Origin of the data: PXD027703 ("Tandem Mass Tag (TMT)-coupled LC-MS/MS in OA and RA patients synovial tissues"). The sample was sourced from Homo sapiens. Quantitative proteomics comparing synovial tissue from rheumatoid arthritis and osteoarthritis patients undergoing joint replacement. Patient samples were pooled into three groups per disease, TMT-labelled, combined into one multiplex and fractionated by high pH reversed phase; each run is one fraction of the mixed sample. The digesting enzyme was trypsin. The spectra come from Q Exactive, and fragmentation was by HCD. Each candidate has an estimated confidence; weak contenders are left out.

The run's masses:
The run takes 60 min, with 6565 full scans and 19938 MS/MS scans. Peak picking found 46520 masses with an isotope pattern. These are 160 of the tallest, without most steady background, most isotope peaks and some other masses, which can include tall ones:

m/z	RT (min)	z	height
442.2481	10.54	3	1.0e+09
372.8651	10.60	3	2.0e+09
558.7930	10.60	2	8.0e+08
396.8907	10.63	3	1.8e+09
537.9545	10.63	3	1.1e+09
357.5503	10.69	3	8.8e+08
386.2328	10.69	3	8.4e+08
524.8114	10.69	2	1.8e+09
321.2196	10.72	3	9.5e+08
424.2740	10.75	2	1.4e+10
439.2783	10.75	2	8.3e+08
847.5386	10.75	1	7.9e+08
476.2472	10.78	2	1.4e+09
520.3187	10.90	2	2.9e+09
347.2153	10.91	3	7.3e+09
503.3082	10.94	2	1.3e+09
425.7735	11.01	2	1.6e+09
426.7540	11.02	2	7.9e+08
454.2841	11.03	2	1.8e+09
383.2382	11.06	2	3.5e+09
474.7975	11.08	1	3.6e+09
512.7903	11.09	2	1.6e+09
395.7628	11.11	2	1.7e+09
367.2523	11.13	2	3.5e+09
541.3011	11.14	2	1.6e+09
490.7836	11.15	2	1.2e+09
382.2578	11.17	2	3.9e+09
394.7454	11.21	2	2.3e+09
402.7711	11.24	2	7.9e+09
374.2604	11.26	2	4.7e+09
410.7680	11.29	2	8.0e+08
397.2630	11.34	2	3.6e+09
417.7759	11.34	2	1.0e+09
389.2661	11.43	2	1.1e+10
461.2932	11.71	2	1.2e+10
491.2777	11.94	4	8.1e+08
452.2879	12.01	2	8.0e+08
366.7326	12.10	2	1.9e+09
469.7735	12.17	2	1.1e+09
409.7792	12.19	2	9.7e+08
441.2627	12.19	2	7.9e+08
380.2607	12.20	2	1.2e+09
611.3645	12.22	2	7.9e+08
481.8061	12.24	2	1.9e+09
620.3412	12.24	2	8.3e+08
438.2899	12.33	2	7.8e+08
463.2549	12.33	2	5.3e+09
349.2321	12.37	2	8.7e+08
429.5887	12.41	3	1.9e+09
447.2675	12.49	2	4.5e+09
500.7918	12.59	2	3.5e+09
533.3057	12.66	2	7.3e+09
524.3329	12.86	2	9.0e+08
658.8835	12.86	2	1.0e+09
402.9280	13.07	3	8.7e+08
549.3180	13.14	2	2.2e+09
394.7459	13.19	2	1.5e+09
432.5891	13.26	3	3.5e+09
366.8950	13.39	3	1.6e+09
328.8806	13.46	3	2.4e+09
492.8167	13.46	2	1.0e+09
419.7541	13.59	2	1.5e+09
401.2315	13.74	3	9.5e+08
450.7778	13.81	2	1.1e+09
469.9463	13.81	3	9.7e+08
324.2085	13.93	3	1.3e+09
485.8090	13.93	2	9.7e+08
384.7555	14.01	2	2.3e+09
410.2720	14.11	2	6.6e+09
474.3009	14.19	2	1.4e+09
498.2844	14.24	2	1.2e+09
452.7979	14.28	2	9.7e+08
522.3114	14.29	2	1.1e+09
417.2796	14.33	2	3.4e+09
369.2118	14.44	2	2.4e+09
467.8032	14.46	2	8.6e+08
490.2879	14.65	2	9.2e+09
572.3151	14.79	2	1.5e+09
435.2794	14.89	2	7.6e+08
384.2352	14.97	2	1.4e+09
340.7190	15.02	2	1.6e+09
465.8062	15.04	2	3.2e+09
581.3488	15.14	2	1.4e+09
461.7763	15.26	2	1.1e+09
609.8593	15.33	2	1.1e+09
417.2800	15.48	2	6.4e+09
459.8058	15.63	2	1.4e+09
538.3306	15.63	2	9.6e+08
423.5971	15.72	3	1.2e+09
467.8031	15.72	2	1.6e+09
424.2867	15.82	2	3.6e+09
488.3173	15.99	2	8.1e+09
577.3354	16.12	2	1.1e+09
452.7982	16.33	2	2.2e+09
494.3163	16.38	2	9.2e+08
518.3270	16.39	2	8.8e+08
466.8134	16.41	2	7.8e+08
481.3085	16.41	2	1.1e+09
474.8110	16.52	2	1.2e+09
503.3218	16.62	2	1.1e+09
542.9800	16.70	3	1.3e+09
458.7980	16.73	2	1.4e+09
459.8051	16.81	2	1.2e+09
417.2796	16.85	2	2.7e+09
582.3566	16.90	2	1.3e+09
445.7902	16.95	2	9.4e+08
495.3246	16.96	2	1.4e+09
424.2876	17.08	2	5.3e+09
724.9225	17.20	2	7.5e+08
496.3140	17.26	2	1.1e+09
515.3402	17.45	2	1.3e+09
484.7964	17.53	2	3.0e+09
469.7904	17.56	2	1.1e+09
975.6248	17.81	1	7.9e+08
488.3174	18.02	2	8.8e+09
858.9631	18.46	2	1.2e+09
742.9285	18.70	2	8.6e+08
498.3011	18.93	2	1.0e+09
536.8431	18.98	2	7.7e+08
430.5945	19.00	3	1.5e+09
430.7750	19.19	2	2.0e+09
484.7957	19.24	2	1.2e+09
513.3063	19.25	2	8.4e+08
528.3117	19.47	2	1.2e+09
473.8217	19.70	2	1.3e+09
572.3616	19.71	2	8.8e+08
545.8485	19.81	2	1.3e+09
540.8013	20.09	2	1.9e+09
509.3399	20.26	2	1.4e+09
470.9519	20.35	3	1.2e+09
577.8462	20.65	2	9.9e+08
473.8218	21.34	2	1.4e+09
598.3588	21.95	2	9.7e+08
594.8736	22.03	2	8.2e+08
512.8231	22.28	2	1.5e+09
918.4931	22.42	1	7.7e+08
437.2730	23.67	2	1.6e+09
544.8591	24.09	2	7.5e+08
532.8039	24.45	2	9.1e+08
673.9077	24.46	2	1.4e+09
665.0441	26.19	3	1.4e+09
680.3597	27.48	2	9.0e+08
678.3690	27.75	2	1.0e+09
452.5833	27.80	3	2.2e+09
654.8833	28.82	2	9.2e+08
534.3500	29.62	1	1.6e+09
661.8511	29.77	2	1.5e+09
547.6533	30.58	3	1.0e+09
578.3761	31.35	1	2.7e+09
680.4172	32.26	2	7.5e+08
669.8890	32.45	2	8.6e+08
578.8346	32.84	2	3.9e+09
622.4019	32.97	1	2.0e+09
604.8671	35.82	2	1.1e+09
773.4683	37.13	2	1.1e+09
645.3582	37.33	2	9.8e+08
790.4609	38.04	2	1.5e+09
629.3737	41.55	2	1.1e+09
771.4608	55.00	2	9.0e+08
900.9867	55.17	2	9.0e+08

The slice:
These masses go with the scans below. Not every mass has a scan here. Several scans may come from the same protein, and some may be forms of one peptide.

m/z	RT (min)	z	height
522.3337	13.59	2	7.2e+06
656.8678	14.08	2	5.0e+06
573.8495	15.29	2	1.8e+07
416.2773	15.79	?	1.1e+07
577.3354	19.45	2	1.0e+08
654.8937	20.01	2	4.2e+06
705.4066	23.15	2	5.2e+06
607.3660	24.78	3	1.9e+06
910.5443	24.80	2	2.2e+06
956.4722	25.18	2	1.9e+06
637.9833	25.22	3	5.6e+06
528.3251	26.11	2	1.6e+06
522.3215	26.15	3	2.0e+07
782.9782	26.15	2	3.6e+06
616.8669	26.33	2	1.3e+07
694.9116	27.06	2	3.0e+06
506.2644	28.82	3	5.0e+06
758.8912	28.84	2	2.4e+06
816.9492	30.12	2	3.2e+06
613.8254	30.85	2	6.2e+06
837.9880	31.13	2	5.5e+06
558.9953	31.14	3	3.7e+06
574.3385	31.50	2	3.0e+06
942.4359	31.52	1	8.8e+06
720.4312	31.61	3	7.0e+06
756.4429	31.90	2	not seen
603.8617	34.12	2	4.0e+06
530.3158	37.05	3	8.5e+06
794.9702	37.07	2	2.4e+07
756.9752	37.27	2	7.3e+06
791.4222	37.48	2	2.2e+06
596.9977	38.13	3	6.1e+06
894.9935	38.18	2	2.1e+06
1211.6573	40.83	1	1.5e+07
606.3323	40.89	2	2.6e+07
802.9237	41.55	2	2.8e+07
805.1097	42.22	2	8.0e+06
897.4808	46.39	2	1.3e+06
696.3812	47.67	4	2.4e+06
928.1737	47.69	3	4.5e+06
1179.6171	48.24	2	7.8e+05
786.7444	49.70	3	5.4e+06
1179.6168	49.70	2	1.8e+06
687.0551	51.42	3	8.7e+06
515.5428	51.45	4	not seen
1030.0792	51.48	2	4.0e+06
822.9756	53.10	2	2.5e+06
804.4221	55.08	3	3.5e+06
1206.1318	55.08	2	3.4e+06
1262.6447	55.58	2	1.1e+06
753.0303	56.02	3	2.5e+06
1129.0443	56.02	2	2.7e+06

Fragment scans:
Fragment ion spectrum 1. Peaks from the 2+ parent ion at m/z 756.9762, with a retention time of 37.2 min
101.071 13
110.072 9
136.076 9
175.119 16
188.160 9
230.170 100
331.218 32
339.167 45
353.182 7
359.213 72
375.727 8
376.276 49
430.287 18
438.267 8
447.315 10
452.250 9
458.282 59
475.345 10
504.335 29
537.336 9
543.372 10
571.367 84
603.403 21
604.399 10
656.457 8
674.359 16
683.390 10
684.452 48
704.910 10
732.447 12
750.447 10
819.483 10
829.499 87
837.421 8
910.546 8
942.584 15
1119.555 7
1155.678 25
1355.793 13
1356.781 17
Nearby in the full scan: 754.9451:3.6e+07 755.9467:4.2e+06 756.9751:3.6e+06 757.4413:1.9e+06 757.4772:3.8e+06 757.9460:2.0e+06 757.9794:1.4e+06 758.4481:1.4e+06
Ranking:
#1 (tmt)-EVLLPEVGAK(tmt) [99%]
Fragment assignments: {"230.170": "whole tag", "829.499": "y6", "571.367": "b3", "359.213": "b1", "458.282": "b2", "376.276": "y1", "684.452": "b4", "331.218": "a1", "504.335": "y3", "603.403": "y4", "430.287": "a2", "942.584": "y7", "732.447": "y5", "543.372": "a3", "447.315": "y2", "656.457": "a4", "910.546": "b6"}

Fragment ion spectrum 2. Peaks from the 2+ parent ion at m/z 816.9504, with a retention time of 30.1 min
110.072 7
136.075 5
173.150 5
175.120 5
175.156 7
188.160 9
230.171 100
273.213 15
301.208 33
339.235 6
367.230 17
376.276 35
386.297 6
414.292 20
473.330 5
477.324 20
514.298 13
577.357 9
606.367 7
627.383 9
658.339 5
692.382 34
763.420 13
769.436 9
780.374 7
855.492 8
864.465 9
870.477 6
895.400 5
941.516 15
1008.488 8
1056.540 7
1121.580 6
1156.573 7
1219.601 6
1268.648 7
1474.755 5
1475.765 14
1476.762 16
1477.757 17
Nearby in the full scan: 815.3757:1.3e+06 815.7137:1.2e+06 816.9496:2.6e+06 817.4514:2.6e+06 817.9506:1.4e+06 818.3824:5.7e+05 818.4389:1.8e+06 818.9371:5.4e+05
Ranking:
#1 (tmt)-ALYDATYETK(tmt) [99%]
Fragment assignments: {"230.171": "whole tag", "376.276": "y1", "692.382": "b4", "301.208": "b1", "414.292": "b2", "477.324": "y2", "941.516": "y6", "273.213": "a1", "763.420": "b5", "864.465": "b6", "577.357": "b3", "769.436": "y4", "606.367": "y3", "1056.540": "y7", "1156.573": "b8", "1219.601": "y8", "386.297": "a2", "870.477": "y5", "136.075": "immonium Y", "658.339": "y9-NH3++"}

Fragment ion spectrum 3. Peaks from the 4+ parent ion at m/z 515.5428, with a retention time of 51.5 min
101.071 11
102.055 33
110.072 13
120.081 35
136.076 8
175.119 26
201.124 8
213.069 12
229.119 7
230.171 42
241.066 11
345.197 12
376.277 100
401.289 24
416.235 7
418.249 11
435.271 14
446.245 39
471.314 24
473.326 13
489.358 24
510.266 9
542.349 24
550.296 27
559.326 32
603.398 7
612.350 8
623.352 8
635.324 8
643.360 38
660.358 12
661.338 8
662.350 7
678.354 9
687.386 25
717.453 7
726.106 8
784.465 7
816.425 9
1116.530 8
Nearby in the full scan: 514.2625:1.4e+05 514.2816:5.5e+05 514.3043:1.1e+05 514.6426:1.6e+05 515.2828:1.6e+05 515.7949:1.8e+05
Ranking:
#1 (tmt)-DTLQEANDILNNLK(tmt) [99%]
Fragment assignments: {"376.277": "y1", "230.171": "whole tag", "446.245": "b2", "102.055": "immonium E", "559.326": "b3", "687.386": "b4", "489.358": "y2", "345.197": "b1", "418.249": "a2", "101.071": "immonium Q", "816.425": "b5", "1116.530": "b8", "717.453": "y4", "603.398": "y3"}

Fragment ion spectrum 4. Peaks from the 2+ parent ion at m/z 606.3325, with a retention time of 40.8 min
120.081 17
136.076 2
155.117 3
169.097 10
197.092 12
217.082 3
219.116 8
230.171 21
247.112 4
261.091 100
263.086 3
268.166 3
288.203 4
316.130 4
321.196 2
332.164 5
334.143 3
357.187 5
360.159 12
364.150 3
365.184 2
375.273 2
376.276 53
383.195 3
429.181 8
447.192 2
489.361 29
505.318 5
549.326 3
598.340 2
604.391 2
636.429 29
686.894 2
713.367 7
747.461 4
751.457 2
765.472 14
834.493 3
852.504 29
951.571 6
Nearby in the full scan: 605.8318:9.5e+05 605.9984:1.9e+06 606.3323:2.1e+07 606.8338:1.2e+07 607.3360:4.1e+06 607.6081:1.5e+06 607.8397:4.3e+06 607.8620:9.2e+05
Ranking:
#1 (ac)-AM(ox)VSEFLK(tmt) [99%]
Fragment assignments: {"261.091": "b2", "376.276": "y1", "636.429": "y3", "852.504": "y5", "489.361": "y2", "230.171": "whole tag", "120.081": "immonium F", "765.472": "y4", "360.159": "b3", "197.092": "b2-CH4SO", "429.181": "b4-H2O", "219.116": "int. M(ox)V-CO", "951.571": "y6", "332.164": "a3", "316.130": "int. M(ox)VS-H2O", "247.112": "int. M(ox)V", "747.461": "y4-H2O", "383.195": "b4-CH4SO", "217.082": "int. SE", "834.493": "y5-H2O", "364.150": "int. SEF", "334.143": "int. M(ox)VS", "447.192": "b4"}

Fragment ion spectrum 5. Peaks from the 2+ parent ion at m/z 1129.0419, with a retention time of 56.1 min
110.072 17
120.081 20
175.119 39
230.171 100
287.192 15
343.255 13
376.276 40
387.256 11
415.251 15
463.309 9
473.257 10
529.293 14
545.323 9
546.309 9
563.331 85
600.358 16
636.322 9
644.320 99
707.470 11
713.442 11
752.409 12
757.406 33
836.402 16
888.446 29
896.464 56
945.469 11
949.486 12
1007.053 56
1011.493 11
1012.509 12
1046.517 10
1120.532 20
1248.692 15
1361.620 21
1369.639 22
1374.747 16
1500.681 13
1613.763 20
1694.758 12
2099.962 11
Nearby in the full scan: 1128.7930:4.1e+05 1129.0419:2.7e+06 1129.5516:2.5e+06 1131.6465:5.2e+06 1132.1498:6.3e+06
Ranking:
#1 (tmt)-GQNDLMGTAEDFADQFLR [99%]
Fragment assignments: {"230.171": "whole tag", "644.320": "b4", "563.331": "y4", "896.464": "y7", "175.119": "y1", "757.406": "b5", "888.446": "b6", "1369.639": "y12", "1361.620": "b11", "1613.763": "y14", "120.081": "immonium F", "1120.532": "precursor-NH3++", "287.192": "b1", "415.251": "b2", "529.293": "b3", "1500.681": "y13", "1694.758": "b14", "387.256": "a2", "945.469": "b7", "1011.493": "y8", "1046.517": "b8", "546.309": "y4-NH3", "545.323": "y4-H2O"}

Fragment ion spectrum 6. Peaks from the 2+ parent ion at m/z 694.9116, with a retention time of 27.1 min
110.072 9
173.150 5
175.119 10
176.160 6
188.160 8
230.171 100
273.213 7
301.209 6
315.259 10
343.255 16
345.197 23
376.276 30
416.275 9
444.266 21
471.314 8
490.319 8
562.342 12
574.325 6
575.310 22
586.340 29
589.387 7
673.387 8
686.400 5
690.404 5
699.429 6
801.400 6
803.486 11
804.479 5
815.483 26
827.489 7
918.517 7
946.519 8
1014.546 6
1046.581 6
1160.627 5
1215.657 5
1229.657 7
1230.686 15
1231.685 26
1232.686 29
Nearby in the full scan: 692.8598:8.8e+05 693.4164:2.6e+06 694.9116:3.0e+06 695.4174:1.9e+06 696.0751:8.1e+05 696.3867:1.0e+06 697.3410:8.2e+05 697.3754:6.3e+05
Ranking:
#1 (tmt)-LQDLQGEK(tmt) [99%]
Fragment assignments: {"230.171": "whole tag", "376.276": "y1", "586.340": "b3", "343.255": "b1", "562.342": "y3", "803.486": "y5", "315.259": "a1", "471.314": "b2", "918.517": "y6", "827.489": "b5", "1046.581": "y7", "699.429": "b4", "690.404": "y4", "686.400": "precursor-NH3++"}

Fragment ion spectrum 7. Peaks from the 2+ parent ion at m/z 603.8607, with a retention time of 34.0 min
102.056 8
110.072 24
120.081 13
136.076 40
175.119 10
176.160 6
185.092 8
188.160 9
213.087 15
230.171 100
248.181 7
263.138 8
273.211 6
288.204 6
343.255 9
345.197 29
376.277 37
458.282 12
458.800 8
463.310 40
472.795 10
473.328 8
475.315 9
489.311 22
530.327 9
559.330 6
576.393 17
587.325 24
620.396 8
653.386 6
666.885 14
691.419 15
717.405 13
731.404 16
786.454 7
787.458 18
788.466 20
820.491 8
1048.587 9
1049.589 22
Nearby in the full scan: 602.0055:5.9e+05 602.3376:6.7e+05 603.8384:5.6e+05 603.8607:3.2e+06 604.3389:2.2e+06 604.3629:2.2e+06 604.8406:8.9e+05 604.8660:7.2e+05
Ranking:
#1 (tmt)-DLTASNK(tmt) [90%]
Fragment assignments: {"230.171": "whole tag", "376.277": "y1", "345.197": "b1", "717.405": "b5", "458.282": "b2", "559.330": "b3"}

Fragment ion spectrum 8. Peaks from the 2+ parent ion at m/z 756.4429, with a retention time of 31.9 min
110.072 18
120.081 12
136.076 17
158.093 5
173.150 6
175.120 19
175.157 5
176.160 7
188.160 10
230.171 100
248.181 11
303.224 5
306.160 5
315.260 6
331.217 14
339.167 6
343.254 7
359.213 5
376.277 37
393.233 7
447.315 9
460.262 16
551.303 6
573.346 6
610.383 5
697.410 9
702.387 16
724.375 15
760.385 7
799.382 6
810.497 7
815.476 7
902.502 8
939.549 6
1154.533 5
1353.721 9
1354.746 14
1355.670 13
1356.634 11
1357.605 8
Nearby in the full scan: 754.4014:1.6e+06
Ranking:
#1 (tmt)-TEIELSYAK(tmt) [99%]
Fragment assignments: {"230.171": "whole tag", "376.277": "y1", "136.076": "immonium Y", "702.387": "b4", "460.262": "b2", "331.217": "b1", "697.410": "y4", "447.315": "y2", "902.502": "b6", "815.476": "b5", "810.497": "y5", "939.549": "y6", "573.346": "b3", "303.224": "a1", "610.383": "y3"}

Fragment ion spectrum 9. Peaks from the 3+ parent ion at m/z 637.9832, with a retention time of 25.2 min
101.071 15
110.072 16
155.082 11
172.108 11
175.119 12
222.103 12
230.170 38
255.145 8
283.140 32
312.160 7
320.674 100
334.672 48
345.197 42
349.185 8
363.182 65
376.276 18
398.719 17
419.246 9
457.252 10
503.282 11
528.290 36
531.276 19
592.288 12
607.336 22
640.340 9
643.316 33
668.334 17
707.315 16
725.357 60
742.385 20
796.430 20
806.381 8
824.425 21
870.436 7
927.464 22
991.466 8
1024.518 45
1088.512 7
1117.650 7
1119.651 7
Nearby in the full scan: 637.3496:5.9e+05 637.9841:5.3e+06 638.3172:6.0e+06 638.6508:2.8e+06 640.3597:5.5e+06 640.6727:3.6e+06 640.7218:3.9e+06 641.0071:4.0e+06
Ranking:
#1 (tmt)-DWHGVPGQVDAAM(ox)AGR [99%]
Fragment assignments: {"363.182": "b4++", "725.357": "b4", "334.672": "b3++", "1024.518": "y11-CH4SO", "345.197": "b1", "230.170": "whole tag", "528.290": "y6-CH4SO", "643.316": "y7-CH4SO", "283.140": "int. PGQ", "927.464": "y10-CH4SO", "824.425": "b5", "796.430": "a5", "742.385": "y8-CH4SO", "531.276": "b2", "668.334": "b3", "110.072": "immonium H", "707.315": "y7", "101.071": "immonium Q", "592.288": "y6", "175.119": "y1", "155.082": "int. PG", "503.282": "a2", "457.252": "y5-CH4SO", "640.340": "a3", "806.381": "y8", "991.466": "y10", "1088.512": "y11"}

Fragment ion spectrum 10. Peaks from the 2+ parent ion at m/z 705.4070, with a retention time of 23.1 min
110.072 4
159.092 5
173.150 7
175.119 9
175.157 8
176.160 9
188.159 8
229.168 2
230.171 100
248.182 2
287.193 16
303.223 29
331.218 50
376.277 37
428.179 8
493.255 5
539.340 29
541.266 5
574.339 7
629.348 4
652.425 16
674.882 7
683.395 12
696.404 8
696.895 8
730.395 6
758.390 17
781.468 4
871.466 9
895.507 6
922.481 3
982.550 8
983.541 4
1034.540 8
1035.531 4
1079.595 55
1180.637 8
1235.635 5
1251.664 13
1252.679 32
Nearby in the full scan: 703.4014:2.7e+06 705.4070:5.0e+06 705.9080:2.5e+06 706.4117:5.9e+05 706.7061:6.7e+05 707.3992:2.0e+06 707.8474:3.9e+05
Ranking:
#1 (tmt)-TPSNELYK(tmt) [99%]
Fragment assignments: {"230.171": "whole tag", "1079.595": "y7", "331.218": "b1", "376.277": "y1", "539.340": "y2", "303.223": "a1", "758.390": "b5", "652.425": "y3", "871.466": "b6", "696.404": "precursor-H2O++", "982.550": "y6", "428.179": "int. PSNE", "696.895": "precursor-NH3++", "1034.540": "b7", "730.395": "a5", "895.507": "y5", "541.266": "int. PSNEL", "781.468": "y4", "629.348": "b4"}

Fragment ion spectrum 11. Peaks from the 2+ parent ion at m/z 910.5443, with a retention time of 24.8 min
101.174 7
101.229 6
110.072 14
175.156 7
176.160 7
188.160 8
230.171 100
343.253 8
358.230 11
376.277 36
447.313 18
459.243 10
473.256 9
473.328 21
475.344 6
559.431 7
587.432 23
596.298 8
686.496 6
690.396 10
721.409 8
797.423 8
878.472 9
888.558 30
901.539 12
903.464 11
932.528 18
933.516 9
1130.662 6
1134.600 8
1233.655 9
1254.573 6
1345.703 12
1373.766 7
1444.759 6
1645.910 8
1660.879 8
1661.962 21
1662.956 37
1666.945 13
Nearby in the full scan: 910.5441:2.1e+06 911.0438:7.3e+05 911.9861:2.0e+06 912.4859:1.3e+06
Ranking:
#1 (tmt)-K(tmt)VSDLENEAK(tmt) [99%]
Fragment assignments: {"230.171": "whole tag", "376.277": "y1", "888.558": "b4", "587.432": "b1", "447.313": "y2", "932.528": "y6", "901.539": "precursor-H2O++", "690.396": "y4", "1233.655": "y9", "1134.600": "y8", "1373.766": "b8", "559.431": "a1", "686.496": "b2", "1130.662": "b6"}

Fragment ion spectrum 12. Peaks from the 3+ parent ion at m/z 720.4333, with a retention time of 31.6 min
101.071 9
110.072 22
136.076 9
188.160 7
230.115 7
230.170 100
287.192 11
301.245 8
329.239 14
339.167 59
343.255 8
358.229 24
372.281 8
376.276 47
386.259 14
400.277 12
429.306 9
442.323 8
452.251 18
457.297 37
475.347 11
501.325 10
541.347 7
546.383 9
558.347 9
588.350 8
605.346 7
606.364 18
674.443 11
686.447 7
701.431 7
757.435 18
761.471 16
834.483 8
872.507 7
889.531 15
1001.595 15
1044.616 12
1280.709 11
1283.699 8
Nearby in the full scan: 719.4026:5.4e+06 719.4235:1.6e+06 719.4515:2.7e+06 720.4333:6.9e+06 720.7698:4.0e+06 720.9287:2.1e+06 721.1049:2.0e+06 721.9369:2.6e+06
Ranking:
#1 (tmt)-LQETGK(tmt)PLDETLK(tmt) [75%]
Fragment assignments: {"230.170": "whole tag", "376.276": "y1", "1044.616": "y7", "287.192": "y3-NH3++", "558.347": "b6++", "101.071": "immonium Q", "343.255": "b1", "834.483": "y5"}

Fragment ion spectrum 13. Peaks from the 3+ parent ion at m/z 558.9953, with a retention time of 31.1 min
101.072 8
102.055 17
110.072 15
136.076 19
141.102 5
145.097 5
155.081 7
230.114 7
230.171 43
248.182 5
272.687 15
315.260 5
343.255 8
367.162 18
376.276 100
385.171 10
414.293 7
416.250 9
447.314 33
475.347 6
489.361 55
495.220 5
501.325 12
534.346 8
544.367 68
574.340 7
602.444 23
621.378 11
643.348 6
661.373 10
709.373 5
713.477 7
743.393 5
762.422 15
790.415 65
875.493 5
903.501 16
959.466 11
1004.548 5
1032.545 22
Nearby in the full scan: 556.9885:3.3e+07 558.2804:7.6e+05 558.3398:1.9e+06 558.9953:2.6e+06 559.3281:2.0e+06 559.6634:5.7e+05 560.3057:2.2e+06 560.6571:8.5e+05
Ranking:
#1 (tmt)-LGSSSEIEVPAK(tmt) [99%]
Fragment assignments: {"376.276": "y1", "544.367": "y3", "790.415": "b6", "230.171": "whole tag", "447.314": "y2", "1032.545": "b8", "102.055": "immonium E", "903.501": "b7", "762.422": "a6", "272.687": "y3++", "661.373": "b5", "343.255": "b1", "574.340": "b4", "315.260": "a1", "1004.548": "a8"}

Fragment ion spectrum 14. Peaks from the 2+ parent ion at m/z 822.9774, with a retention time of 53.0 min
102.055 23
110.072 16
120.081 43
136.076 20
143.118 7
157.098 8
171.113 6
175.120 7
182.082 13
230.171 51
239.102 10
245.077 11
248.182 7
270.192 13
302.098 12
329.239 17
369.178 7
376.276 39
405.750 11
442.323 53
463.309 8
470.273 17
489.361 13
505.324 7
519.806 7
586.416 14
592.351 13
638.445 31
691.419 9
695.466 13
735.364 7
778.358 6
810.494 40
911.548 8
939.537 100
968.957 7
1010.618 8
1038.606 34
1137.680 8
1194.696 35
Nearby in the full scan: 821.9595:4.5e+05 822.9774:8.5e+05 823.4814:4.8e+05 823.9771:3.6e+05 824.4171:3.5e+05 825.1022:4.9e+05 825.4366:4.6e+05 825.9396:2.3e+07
Ranking:
#1 (tmt)-VLPVGDEVVGIVGY [99%]
Fragment assignments: {"939.537": "b7", "442.323": "b2", "230.171": "whole tag", "810.494": "b6", "1194.696": "b10", "1038.606": "b8", "638.445": "b4", "102.055": "immonium E", "136.076": "immonium Y", "329.239": "b1", "182.082": "y1", "695.466": "b5", "302.098": "int. GDE", "245.077": "int. DE", "239.102": "y2", "157.098": "int. VG", "911.548": "a7", "1137.680": "b9", "143.118": "int. GI-CO", "369.178": "int. PVGD", "171.113": "int. GI"}

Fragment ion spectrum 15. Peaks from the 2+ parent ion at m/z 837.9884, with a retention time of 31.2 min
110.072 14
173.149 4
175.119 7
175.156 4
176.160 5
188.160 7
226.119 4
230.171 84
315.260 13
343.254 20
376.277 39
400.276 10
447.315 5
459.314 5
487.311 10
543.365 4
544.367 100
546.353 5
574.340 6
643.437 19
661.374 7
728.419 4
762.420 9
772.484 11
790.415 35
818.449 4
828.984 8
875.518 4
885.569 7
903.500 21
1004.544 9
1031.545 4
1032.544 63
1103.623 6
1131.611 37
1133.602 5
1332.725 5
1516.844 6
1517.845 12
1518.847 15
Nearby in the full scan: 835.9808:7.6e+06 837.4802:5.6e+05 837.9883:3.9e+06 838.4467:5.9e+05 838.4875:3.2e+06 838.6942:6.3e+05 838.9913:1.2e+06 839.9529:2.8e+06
Same neutral mass as scan 13, at another charge and at about the same time. The peaks in common include that scan's b4, b5, b6, b7, b8, y1, y2 and y3.
Ranking:
#1 (tmt)-LGSSSEIEVPAK(tmt) [99%]
Fragment assignments: {"544.367": "y3", "230.171": "whole tag", "1032.544": "b8", "376.277": "y1", "1131.611": "b9", "790.415": "b6", "903.500": "b7", "343.254": "b1", "643.437": "y4", "315.260": "a1", "772.484": "y5", "400.276": "b2", "487.311": "b3", "762.420": "a6", "1004.544": "a8", "828.984": "precursor-H2O++", "885.569": "y6", "661.374": "b5", "574.340": "b4", "1103.623": "a9", "1332.725": "y11", "459.314": "a3", "447.315": "y2"}

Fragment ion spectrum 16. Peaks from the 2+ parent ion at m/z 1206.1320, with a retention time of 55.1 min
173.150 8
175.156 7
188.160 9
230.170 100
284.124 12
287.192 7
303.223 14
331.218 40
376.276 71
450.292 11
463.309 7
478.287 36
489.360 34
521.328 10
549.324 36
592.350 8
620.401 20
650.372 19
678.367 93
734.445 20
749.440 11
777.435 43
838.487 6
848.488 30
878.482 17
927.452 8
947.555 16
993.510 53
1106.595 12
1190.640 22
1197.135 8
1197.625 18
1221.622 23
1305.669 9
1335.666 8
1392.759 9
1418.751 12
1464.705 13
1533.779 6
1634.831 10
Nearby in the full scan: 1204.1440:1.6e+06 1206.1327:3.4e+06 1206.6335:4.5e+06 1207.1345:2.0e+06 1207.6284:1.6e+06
Ranking:
#1 (tmt)-TFAEVTDLDNEVNNMLK(tmt) [99%]
Fragment assignments: {"230.170": "whole tag", "678.367": "b4", "376.276": "y1", "993.510": "b7", "777.435": "b5", "331.218": "b1", "549.324": "b3", "478.287": "b2", "489.360": "y2", "848.488": "y5", "1221.622": "b9", "1190.640": "y8", "620.401": "y3", "734.445": "y4", "650.372": "a4", "1197.625": "precursor-NH3++", "878.482": "b6", "947.555": "y6", "303.223": "a1", "1464.705": "b11", "1418.751": "y10", "1106.595": "b8", "749.440": "a5", "450.292": "a2", "521.328": "a3", "1634.831": "y12", "1305.669": "y9", "1197.135": "precursor-H2O++", "1335.666": "b10", "1533.779": "y11"}

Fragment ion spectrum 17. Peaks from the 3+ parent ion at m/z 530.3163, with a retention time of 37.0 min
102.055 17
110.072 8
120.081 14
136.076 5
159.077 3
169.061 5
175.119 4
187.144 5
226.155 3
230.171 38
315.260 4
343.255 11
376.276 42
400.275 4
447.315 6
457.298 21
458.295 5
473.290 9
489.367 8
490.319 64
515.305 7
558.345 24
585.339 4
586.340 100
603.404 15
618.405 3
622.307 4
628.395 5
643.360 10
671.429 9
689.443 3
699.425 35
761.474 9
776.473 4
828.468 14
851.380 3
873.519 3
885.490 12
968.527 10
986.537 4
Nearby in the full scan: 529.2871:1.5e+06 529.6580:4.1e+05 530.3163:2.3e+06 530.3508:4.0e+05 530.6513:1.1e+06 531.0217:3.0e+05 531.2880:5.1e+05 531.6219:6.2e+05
Ranking:
#1 (tmt)-LNEIEGTLNK(tmt) [99%]
Fragment assignments: {"586.340": "b3", "490.319": "y2", "376.276": "y1", "230.171": "whole tag", "699.425": "b4", "558.345": "a3", "457.298": "b2", "102.055": "immonium E", "603.404": "y3", "828.468": "b5", "885.490": "b6", "343.255": "b1", "968.527": "b7-H2O", "473.290": "y2-NH3", "671.429": "a4", "761.474": "y5", "986.537": "b7", "315.260": "a1", "159.077": "int. GT"}

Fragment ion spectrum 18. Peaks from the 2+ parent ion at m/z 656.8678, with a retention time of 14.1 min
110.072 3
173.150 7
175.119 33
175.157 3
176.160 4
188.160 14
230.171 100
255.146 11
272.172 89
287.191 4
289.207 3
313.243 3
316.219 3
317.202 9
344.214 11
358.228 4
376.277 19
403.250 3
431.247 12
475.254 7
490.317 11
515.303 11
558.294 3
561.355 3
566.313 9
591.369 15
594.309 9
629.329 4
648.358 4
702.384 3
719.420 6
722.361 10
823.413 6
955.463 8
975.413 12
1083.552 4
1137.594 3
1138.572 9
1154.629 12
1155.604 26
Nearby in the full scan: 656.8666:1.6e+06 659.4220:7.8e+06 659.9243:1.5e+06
Ranking:
#1 (tmt)-SNYQTNK(tmt) [99%]
Fragment assignments: {"230.171": "whole tag", "376.277": "y1", "591.369": "y3", "431.247": "b2", "490.317": "y2", "722.361": "b4", "317.202": "b1", "594.309": "b3", "566.313": "a3", "823.413": "b5", "719.420": "y4", "648.358": "precursor-NH3++", "403.250": "a2", "289.207": "a1"}

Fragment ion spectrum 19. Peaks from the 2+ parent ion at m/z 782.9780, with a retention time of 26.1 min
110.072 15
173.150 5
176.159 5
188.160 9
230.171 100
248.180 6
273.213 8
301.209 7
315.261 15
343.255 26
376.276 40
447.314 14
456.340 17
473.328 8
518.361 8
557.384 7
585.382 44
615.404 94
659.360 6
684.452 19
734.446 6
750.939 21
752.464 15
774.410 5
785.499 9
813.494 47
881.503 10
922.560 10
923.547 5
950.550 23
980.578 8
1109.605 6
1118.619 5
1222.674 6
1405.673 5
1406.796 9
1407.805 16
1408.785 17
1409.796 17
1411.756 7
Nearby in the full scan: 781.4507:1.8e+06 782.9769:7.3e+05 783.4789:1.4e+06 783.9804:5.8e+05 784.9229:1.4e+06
Ranking:
#1 (tmt)-LLEVEHPAAK(tmt) [99%]
Fragment assignments: {"230.171": "whole tag", "615.404": "y4", "813.494": "b5", "585.382": "b3", "376.276": "y1", "343.255": "b1", "950.550": "b6", "684.452": "b4", "456.340": "b2", "315.261": "a1", "752.464": "y5", "110.072": "immonium H", "447.314": "y2", "922.560": "a6", "881.503": "y6", "785.499": "a5", "980.578": "y7", "557.384": "a3", "1109.605": "y8"}

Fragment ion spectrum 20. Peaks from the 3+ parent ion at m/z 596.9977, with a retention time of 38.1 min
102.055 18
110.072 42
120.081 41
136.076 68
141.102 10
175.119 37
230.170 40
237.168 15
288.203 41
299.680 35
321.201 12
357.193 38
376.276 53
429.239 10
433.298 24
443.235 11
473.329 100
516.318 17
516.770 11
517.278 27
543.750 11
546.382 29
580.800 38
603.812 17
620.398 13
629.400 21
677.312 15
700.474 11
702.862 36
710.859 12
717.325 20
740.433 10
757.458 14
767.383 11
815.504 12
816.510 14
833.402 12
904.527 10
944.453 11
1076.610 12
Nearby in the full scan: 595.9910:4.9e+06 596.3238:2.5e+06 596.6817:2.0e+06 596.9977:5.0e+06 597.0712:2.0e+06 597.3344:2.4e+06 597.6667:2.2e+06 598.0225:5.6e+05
Ranking:
#1 (tmt)-RPDDTAFQIVELR [99%]
Fragment assignments: {"120.081": "immonium F", "288.203": "y2", "230.170": "whole tag", "357.193": "b4++", "580.800": "b8++", "175.119": "y1", "299.680": "b3++", "629.400": "y5", "102.055": "immonium E", "516.318": "y4", "757.458": "y6", "1076.610": "y9", "516.770": "b7++", "443.235": "b6++", "904.527": "y7", "740.433": "y6-NH3"}
Probable second peptide in the scan: (tmt)-ATDC(cam)VGHDVVTLLR [z=3] - b4 677.312, y6 700.474, y7 815.504, b6 833.402

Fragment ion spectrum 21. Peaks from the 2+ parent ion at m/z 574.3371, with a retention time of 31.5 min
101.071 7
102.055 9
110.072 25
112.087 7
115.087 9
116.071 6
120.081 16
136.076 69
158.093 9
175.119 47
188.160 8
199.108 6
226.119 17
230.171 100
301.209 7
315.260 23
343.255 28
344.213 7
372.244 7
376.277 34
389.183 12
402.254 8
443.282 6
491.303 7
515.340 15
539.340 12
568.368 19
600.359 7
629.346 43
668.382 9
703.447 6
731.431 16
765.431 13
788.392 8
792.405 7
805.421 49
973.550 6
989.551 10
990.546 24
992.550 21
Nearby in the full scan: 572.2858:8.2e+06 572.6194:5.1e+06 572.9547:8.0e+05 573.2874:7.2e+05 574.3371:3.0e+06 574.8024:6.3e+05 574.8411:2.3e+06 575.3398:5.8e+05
Ranking:
#1 (tmt)-LPQYLER [95%]
Fragment assignments: {"230.171": "whole tag", "136.076": "immonium Y", "805.421": "y6", "175.119": "y1", "343.255": "b1", "315.260": "a1", "568.368": "b3", "731.431": "b4", "389.183": "int. PQY", "102.055": "immonium E", "158.093": "y1-NH3", "788.392": "y6-NH3", "101.071": "immonium Q", "112.087": "immonium R-NH3", "973.550": "b6"}

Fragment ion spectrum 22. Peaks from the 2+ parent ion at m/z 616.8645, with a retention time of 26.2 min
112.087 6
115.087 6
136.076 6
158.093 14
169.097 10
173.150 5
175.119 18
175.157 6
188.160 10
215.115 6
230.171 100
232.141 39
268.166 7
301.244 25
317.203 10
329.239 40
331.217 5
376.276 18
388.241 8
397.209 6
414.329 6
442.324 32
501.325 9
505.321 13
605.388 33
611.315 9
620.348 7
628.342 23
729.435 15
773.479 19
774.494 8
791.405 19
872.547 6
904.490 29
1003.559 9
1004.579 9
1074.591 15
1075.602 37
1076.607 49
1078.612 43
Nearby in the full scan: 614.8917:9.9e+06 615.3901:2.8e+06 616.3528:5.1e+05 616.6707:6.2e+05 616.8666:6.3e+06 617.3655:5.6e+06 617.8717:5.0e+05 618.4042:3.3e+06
Ranking:
#1 (tmt)-VIYPAVEGR [99%]
Fragment assignments: {"230.171": "whole tag", "329.239": "b1", "232.141": "y2", "605.388": "b3", "442.324": "b2", "904.490": "y8", "301.244": "a1", "628.342": "y6", "773.479": "b5", "791.405": "y7", "175.119": "y1", "158.093": "y1-NH3", "169.097": "int. PA", "611.315": "y6-NH3", "268.166": "int. PAV", "136.076": "immonium Y", "112.087": "immonium R-NH3", "215.115": "y2-NH3", "872.547": "b6", "414.329": "a2", "397.209": "int. PAVE"}

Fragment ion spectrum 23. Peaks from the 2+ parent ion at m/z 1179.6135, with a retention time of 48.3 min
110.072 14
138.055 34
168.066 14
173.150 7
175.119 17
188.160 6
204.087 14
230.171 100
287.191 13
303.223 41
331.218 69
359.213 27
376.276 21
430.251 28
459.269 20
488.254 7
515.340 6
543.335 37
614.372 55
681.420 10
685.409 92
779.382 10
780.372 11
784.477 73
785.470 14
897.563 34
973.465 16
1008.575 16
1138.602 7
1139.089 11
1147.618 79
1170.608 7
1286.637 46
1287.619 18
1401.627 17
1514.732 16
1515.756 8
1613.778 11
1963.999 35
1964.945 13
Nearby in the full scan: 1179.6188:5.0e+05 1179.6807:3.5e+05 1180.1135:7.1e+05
Ranking:
#1 (tmt)-TPM(ox)GIVLDALEQQEEGINR [90%]
Fragment assignments: {"230.171": "whole tag", "1147.618": "precursor-CH4SO++", "331.218": "b1", "1286.637": "y11", "303.223": "a1", "1963.999": "y18-CH4SO", "459.269": "y4", "175.119": "y1", "973.465": "y8", "1514.732": "y13", "1170.608": "precursor-H2O++"}

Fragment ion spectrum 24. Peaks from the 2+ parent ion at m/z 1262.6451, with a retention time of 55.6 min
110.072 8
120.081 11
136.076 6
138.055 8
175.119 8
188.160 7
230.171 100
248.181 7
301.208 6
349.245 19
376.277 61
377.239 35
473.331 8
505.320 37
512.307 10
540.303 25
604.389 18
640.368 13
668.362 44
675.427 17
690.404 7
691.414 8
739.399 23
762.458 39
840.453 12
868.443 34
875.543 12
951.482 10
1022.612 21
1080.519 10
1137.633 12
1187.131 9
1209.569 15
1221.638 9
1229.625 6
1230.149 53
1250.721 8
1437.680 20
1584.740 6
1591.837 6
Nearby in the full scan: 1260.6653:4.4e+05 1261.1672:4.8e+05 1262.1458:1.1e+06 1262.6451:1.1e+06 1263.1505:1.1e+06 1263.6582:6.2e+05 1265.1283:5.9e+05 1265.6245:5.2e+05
Ranking:
#1 (tmt)-FYQAEM(ox)EELDFISAVEK(tmt) via the M+1 peak [99%]
Fragment assignments: {"230.171": "whole tag", "376.277": "y1", "1230.149": "precursor-CH4SO++", "668.362": "b3", "762.458": "y5", "505.320": "y2", "377.239": "b1", "868.443": "b5", "540.303": "b2", "739.399": "b4", "1022.612": "y7", "1437.680": "b10-CH4SO", "349.245": "a1", "604.389": "y3", "675.427": "y4", "1209.569": "b8-CH4SO", "640.368": "a3", "840.453": "a5", "875.543": "y6", "1137.633": "y8", "120.081": "immonium F", "1080.519": "b7-CH4SO", "951.482": "b6-CH4SO", "512.307": "a2", "1250.721": "y9", "136.076": "immonium Y", "1584.740": "b11-CH4SO", "1591.837": "y12-CH4SO"}

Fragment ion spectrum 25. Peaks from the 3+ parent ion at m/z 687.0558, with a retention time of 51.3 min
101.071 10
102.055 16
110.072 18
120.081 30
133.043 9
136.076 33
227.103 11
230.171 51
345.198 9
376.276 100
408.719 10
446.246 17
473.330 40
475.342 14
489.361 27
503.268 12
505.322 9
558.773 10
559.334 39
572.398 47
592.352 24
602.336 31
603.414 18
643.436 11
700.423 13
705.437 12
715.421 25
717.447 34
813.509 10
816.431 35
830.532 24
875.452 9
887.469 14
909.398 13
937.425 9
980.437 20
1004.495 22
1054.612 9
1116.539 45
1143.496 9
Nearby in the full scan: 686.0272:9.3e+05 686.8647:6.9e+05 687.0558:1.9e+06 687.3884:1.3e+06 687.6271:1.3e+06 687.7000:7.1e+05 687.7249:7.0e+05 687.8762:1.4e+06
The same neutral mass as scan 3, in a different charge state and at about the same time. The peaks in common include scan 3's b1, b2, b3, b5, b8, y1, y2 and y4.
Ranking:
#1 (tmt)-DTLQEANDILNNLK(tmt) [99%]
Fragment assignments: {"376.276": "y1", "230.171": "whole tag", "1116.539": "b8", "559.334": "b3", "816.431": "b5", "717.447": "y4", "489.361": "y2", "830.532": "y5", "446.246": "b2", "102.055": "immonium E", "887.469": "b6", "700.423": "y4-NH3", "101.071": "immonium Q", "813.509": "y5-NH3", "345.198": "b1"}
Probable second peptide in the scan: (tmt)-C(cam)EFQDAYVLLSEK(tmt) [z=3] - y2 505.322, y3 592.352, y4 705.437, b5 909.398, b6 980.437, b7 1143.496

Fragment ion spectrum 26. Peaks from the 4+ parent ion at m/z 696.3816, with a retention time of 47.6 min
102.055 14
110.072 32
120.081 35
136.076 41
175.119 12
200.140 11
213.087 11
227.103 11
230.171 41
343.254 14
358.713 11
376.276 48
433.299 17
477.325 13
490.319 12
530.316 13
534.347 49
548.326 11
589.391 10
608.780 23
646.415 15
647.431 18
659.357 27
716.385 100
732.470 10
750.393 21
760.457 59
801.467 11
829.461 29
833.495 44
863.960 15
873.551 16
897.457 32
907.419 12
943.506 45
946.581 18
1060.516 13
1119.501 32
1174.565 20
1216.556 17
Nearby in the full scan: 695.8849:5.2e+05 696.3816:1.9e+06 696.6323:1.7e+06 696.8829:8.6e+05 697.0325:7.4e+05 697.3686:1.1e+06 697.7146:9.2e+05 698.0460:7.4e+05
Ranking:
#1 (tmt)-AQTEGINISEEALNHLGEIGTK(tmt) [99%]
Fragment assignments: {"716.385": "b5", "534.347": "y3", "376.276": "y1", "943.506": "b7", "833.495": "y6", "230.171": "whole tag", "110.072": "immonium H", "829.461": "b6", "659.357": "b4", "647.431": "y4", "946.581": "y7", "863.960": "y14++", "102.055": "immonium E", "477.325": "y2", "530.316": "b3", "801.467": "a6"}

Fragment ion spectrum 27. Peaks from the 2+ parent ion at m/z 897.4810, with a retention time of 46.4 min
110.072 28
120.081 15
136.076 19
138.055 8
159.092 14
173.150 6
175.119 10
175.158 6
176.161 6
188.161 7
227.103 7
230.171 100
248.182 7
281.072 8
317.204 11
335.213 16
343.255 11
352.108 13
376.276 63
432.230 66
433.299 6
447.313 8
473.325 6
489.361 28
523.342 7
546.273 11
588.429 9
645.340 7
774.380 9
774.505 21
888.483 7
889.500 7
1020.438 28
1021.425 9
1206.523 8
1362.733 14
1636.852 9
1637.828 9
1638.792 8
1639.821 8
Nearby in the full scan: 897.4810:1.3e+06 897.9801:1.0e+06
Ranking:
#1 (tmt)-SN(deam)NVEMDWVLK(tmt) [99%]
Fragment assignments: {"230.171": "whole tag", "432.230": "b2", "376.276": "y1", "489.361": "y2", "1020.438": "b7", "774.505": "y4", "1362.733": "y9", "159.092": "immonium W", "317.204": "b1", "546.273": "b3", "588.429": "y3", "774.380": "b5", "1206.523": "b8", "645.340": "b4", "888.483": "precursor-H2O++"}

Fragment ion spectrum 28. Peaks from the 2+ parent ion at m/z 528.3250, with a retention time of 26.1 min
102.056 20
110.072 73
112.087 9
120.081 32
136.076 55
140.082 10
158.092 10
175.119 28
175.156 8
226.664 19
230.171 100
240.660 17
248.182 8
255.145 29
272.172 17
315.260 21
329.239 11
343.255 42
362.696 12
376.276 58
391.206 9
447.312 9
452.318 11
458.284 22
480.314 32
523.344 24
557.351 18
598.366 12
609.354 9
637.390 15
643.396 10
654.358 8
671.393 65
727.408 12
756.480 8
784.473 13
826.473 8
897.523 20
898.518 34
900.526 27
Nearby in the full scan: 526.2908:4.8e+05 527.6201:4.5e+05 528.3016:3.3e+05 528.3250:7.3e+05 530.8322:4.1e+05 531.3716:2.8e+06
Ranking:
#1 (tmt)-VEVNIPR [99%]
Fragment assignments: {"230.171": "whole tag", "671.393": "b4", "255.145": "y2-NH3", "175.119": "y1", "458.284": "b2", "102.056": "immonium E", "557.351": "b3", "272.172": "y2", "784.473": "b5", "727.408": "y6", "598.366": "y5", "329.239": "b1", "158.092": "y1-NH3", "643.396": "a4", "112.087": "immonium R-NH3", "756.480": "a5"}

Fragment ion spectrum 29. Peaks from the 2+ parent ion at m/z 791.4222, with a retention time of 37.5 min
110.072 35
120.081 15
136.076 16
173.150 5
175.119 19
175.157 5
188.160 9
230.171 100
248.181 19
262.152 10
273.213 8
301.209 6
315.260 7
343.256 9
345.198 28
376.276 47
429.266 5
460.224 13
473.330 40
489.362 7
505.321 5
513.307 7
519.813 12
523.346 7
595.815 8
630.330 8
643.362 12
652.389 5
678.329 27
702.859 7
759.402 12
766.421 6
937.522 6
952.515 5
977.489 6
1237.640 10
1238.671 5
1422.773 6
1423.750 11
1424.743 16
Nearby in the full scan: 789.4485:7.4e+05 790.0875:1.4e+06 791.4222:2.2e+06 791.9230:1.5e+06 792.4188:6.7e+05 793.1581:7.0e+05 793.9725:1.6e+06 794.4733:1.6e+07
Ranking:
#1 (tmt)-N(deam)DVAWNFEK(tmt) [99%]
Fragment assignments: {"230.171": "whole tag", "376.276": "y1", "345.198": "b1", "120.081": "immonium F", "460.224": "b2", "1237.640": "y8", "630.330": "b4", "766.421": "y4", "652.389": "y3", "505.321": "y2", "952.515": "y5"}

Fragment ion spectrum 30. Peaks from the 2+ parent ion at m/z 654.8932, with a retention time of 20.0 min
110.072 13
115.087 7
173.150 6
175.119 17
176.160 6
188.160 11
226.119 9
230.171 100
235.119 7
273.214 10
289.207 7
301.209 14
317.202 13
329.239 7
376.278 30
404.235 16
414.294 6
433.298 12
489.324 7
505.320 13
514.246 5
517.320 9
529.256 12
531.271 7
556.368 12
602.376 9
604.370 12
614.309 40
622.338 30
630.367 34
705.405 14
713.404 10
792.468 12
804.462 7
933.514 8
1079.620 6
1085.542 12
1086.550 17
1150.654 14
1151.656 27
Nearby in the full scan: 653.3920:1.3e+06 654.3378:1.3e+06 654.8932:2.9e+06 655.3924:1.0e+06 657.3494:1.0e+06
Ranking:
#1 (tmt)-SSISTVEK(tmt) [99%]
Fragment assignments: {"230.171": "whole tag", "376.278": "y1", "404.235": "b2", "705.405": "b5", "505.320": "y2", "317.202": "b1", "792.468": "y5", "517.320": "b3", "933.514": "b7", "289.207": "a1", "804.462": "b6", "489.324": "a3"}

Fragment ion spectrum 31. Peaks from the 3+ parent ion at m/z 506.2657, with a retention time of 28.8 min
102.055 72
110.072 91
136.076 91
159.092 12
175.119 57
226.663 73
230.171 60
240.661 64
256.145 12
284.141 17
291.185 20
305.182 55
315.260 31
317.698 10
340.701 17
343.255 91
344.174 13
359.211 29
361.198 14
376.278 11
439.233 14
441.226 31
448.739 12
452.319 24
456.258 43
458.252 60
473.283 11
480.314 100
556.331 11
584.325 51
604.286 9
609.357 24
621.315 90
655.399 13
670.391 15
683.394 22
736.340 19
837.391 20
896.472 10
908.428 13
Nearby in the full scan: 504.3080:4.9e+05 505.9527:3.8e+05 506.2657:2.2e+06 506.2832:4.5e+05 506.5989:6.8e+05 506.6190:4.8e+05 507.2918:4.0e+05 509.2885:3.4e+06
Ranking:
#1 (tmt)-LHEATDYPWR [99%]
Fragment assignments: {"480.314": "b2", "343.255": "b1", "110.072": "immonium H", "136.076": "immonium Y", "621.315": "y4", "102.055": "immonium E", "240.661": "b2++", "230.171": "whole tag", "458.252": "y3", "175.119": "y1", "305.182": "b3++", "315.260": "a1", "441.226": "y3-NH3", "452.319": "a2", "609.357": "b3", "837.391": "y6", "736.340": "y5", "284.141": "int. PW", "340.701": "b4++", "361.198": "y2", "344.174": "y2-NH3", "908.428": "y7", "448.739": "b6++", "159.092": "immonium W", "256.145": "int. PW-CO", "896.472": "b6", "604.286": "y4-NH3"}

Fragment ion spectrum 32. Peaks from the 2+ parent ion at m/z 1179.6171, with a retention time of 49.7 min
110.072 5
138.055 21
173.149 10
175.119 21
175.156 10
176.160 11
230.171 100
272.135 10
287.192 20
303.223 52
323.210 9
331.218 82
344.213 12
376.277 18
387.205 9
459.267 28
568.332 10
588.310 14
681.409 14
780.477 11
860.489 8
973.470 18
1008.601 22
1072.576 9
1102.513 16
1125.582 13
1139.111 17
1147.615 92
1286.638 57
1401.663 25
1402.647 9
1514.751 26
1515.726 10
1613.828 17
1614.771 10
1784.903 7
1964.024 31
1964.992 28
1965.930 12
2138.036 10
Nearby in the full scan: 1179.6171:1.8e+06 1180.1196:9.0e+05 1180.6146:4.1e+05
The same precursor as scan 23. Recurring here: scan 23's b1, y1, y4, y8, y11 and y13.
Ranking:
#1 (tmt)-TPM(ox)GIVLDALEQQEEGINR [99%]
Fragment assignments: {"230.171": "whole tag", "1147.615": "precursor-CH4SO++", "331.218": "b1", "1286.638": "y11", "303.223": "a1", "459.267": "y4", "1514.751": "y13", "1401.663": "y12", "175.119": "y1", "973.470": "y8", "1613.828": "y14", "1102.513": "y9", "588.310": "y5", "681.409": "b5-CH4SO", "780.477": "b6-CH4SO", "568.332": "b4-CH4SO", "272.135": "y2-NH3"}

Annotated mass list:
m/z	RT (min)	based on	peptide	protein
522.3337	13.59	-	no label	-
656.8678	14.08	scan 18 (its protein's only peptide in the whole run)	(tmt)-SNYQTNK(tmt)	CSTB (rests on one peptide)
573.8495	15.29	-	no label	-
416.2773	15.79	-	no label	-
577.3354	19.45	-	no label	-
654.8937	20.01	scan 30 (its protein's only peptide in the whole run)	(tmt)-SSISTVEK(tmt)	SLCO2B1 (rests on one peptide)
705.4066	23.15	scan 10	(tmt)-TPSNELYK(tmt)	PDCD6IP
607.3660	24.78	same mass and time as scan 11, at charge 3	(tmt)-K(tmt)VSDLENEAK(tmt)	LAMC1
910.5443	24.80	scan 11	(tmt)-K(tmt)VSDLENEAK(tmt)	LAMC1
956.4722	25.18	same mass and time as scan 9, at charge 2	(tmt)-DWHGVPGQVDAAM(ox)AGR	VTN
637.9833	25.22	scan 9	(tmt)-DWHGVPGQVDAAM(ox)AGR	VTN
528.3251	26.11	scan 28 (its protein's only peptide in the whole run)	(tmt)-VEVNIPR	PELO (rests on one peptide)
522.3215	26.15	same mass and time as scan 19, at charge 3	(tmt)-LLEVEHPAAK(tmt)	TCP1
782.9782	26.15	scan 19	(tmt)-LLEVEHPAAK(tmt)	TCP1
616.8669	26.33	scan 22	(tmt)-VIYPAVEGR	NT5E
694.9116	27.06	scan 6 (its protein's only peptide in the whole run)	(tmt)-LQDLQGEK(tmt)	DIAPH1 (rests on one peptide)
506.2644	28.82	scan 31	(tmt)-LHEATDYPWR	LAMC1
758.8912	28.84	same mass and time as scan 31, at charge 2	(tmt)-LHEATDYPWR	LAMC1
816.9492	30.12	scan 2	(tmt)-ALYDATYETK(tmt)	CFL1 (or a close relative)
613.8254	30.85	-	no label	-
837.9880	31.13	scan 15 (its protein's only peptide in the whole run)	(tmt)-LGSSSEIEVPAK(tmt)	APOOL (rests on one peptide)
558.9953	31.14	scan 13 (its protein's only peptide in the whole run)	(tmt)-LGSSSEIEVPAK(tmt)	APOOL (rests on one peptide)
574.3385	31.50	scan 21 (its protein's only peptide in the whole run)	(tmt)-LPQYLER	NATD1 (or a close relative) (rests on one peptide)
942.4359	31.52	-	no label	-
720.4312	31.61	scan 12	(tmt)-LQETGK(tmt)PLDETLK(tmt) (uncertain)	ANXA1, if the peptide is right
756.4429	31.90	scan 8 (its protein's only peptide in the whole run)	(tmt)-TEIELSYAK(tmt)	FNBP1 (rests on one peptide)
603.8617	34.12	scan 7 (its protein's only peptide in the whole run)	(tmt)-DLTASNK(tmt)	KCNK12 (rests on one peptide)
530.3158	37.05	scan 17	(tmt)-LNEIEGTLNK(tmt)	LAMC1
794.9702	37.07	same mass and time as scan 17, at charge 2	(tmt)-LNEIEGTLNK(tmt)	LAMC1
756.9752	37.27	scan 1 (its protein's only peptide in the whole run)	(tmt)-EVLLPEVGAK(tmt)	MOGS (rests on one peptide)
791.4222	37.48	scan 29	(tmt)-N(deam)DVAWNFEK(tmt)	GPX1
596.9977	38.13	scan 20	(tmt)-RPDDTAFQIVELR	SUN1
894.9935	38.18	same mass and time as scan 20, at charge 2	(tmt)-RPDDTAFQIVELR	SUN1
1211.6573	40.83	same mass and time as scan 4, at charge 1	(ac)-AM(ox)VSEFLK(tmt)	ANXA1
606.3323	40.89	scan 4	(ac)-AM(ox)VSEFLK(tmt)	ANXA1
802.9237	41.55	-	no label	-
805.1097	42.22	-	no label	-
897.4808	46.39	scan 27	(tmt)-SN(deam)NVEMDWVLK(tmt)	HNRNPH1
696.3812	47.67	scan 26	(tmt)-AQTEGINISEEALNHLGEIGTK(tmt)	RUVBL1
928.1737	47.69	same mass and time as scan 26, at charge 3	(tmt)-AQTEGINISEEALNHLGEIGTK(tmt)	RUVBL1
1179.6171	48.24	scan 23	(tmt)-TPM(ox)GIVLDALEQQEEGINR	ARL6IP5
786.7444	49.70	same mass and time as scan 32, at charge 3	(tmt)-TPM(ox)GIVLDALEQQEEGINR	ARL6IP5
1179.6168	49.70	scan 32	(tmt)-TPM(ox)GIVLDALEQQEEGINR	ARL6IP5
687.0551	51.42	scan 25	(tmt)-DTLQEANDILNNLK(tmt)	LAMC1
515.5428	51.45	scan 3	(tmt)-DTLQEANDILNNLK(tmt)	LAMC1
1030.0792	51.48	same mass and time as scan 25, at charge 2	(tmt)-DTLQEANDILNNLK(tmt)	LAMC1
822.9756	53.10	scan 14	(tmt)-VLPVGDEVVGIVGY	NT5E
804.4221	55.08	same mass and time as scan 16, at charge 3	(tmt)-TFAEVTDLDNEVNNMLK(tmt)	LAMC1
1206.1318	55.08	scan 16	(tmt)-TFAEVTDLDNEVNNMLK(tmt)	LAMC1
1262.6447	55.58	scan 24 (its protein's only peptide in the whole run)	(tmt)-FYQAEM(ox)EELDFISAVEK(tmt) via the M+1 peak	SERPINB6 (rests on one peptide)
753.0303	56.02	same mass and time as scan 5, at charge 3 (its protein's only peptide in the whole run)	(tmt)-GQNDLMGTAEDFADQFLR	SURF4 (rests on one peptide)
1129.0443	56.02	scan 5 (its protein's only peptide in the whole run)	(tmt)-GQNDLMGTAEDFADQFLR	SURF4 (rests on one peptide)

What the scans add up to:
- Scans 3, 11, 16, 17, 25 and 31: 5 peptides of Laminin subunit gamma-1 (LAMC1, P11047). These scans cover residues 627-636, 1358-1371, 1450-1466, 1535-1544 and 1557-1566 of its 1609 residues.
- Scans 14 and 22: 2 peptides of 5'-nucleotidase (NT5E, P21589). These scans cover residues 163-176 and 537-545 of its 574 residues.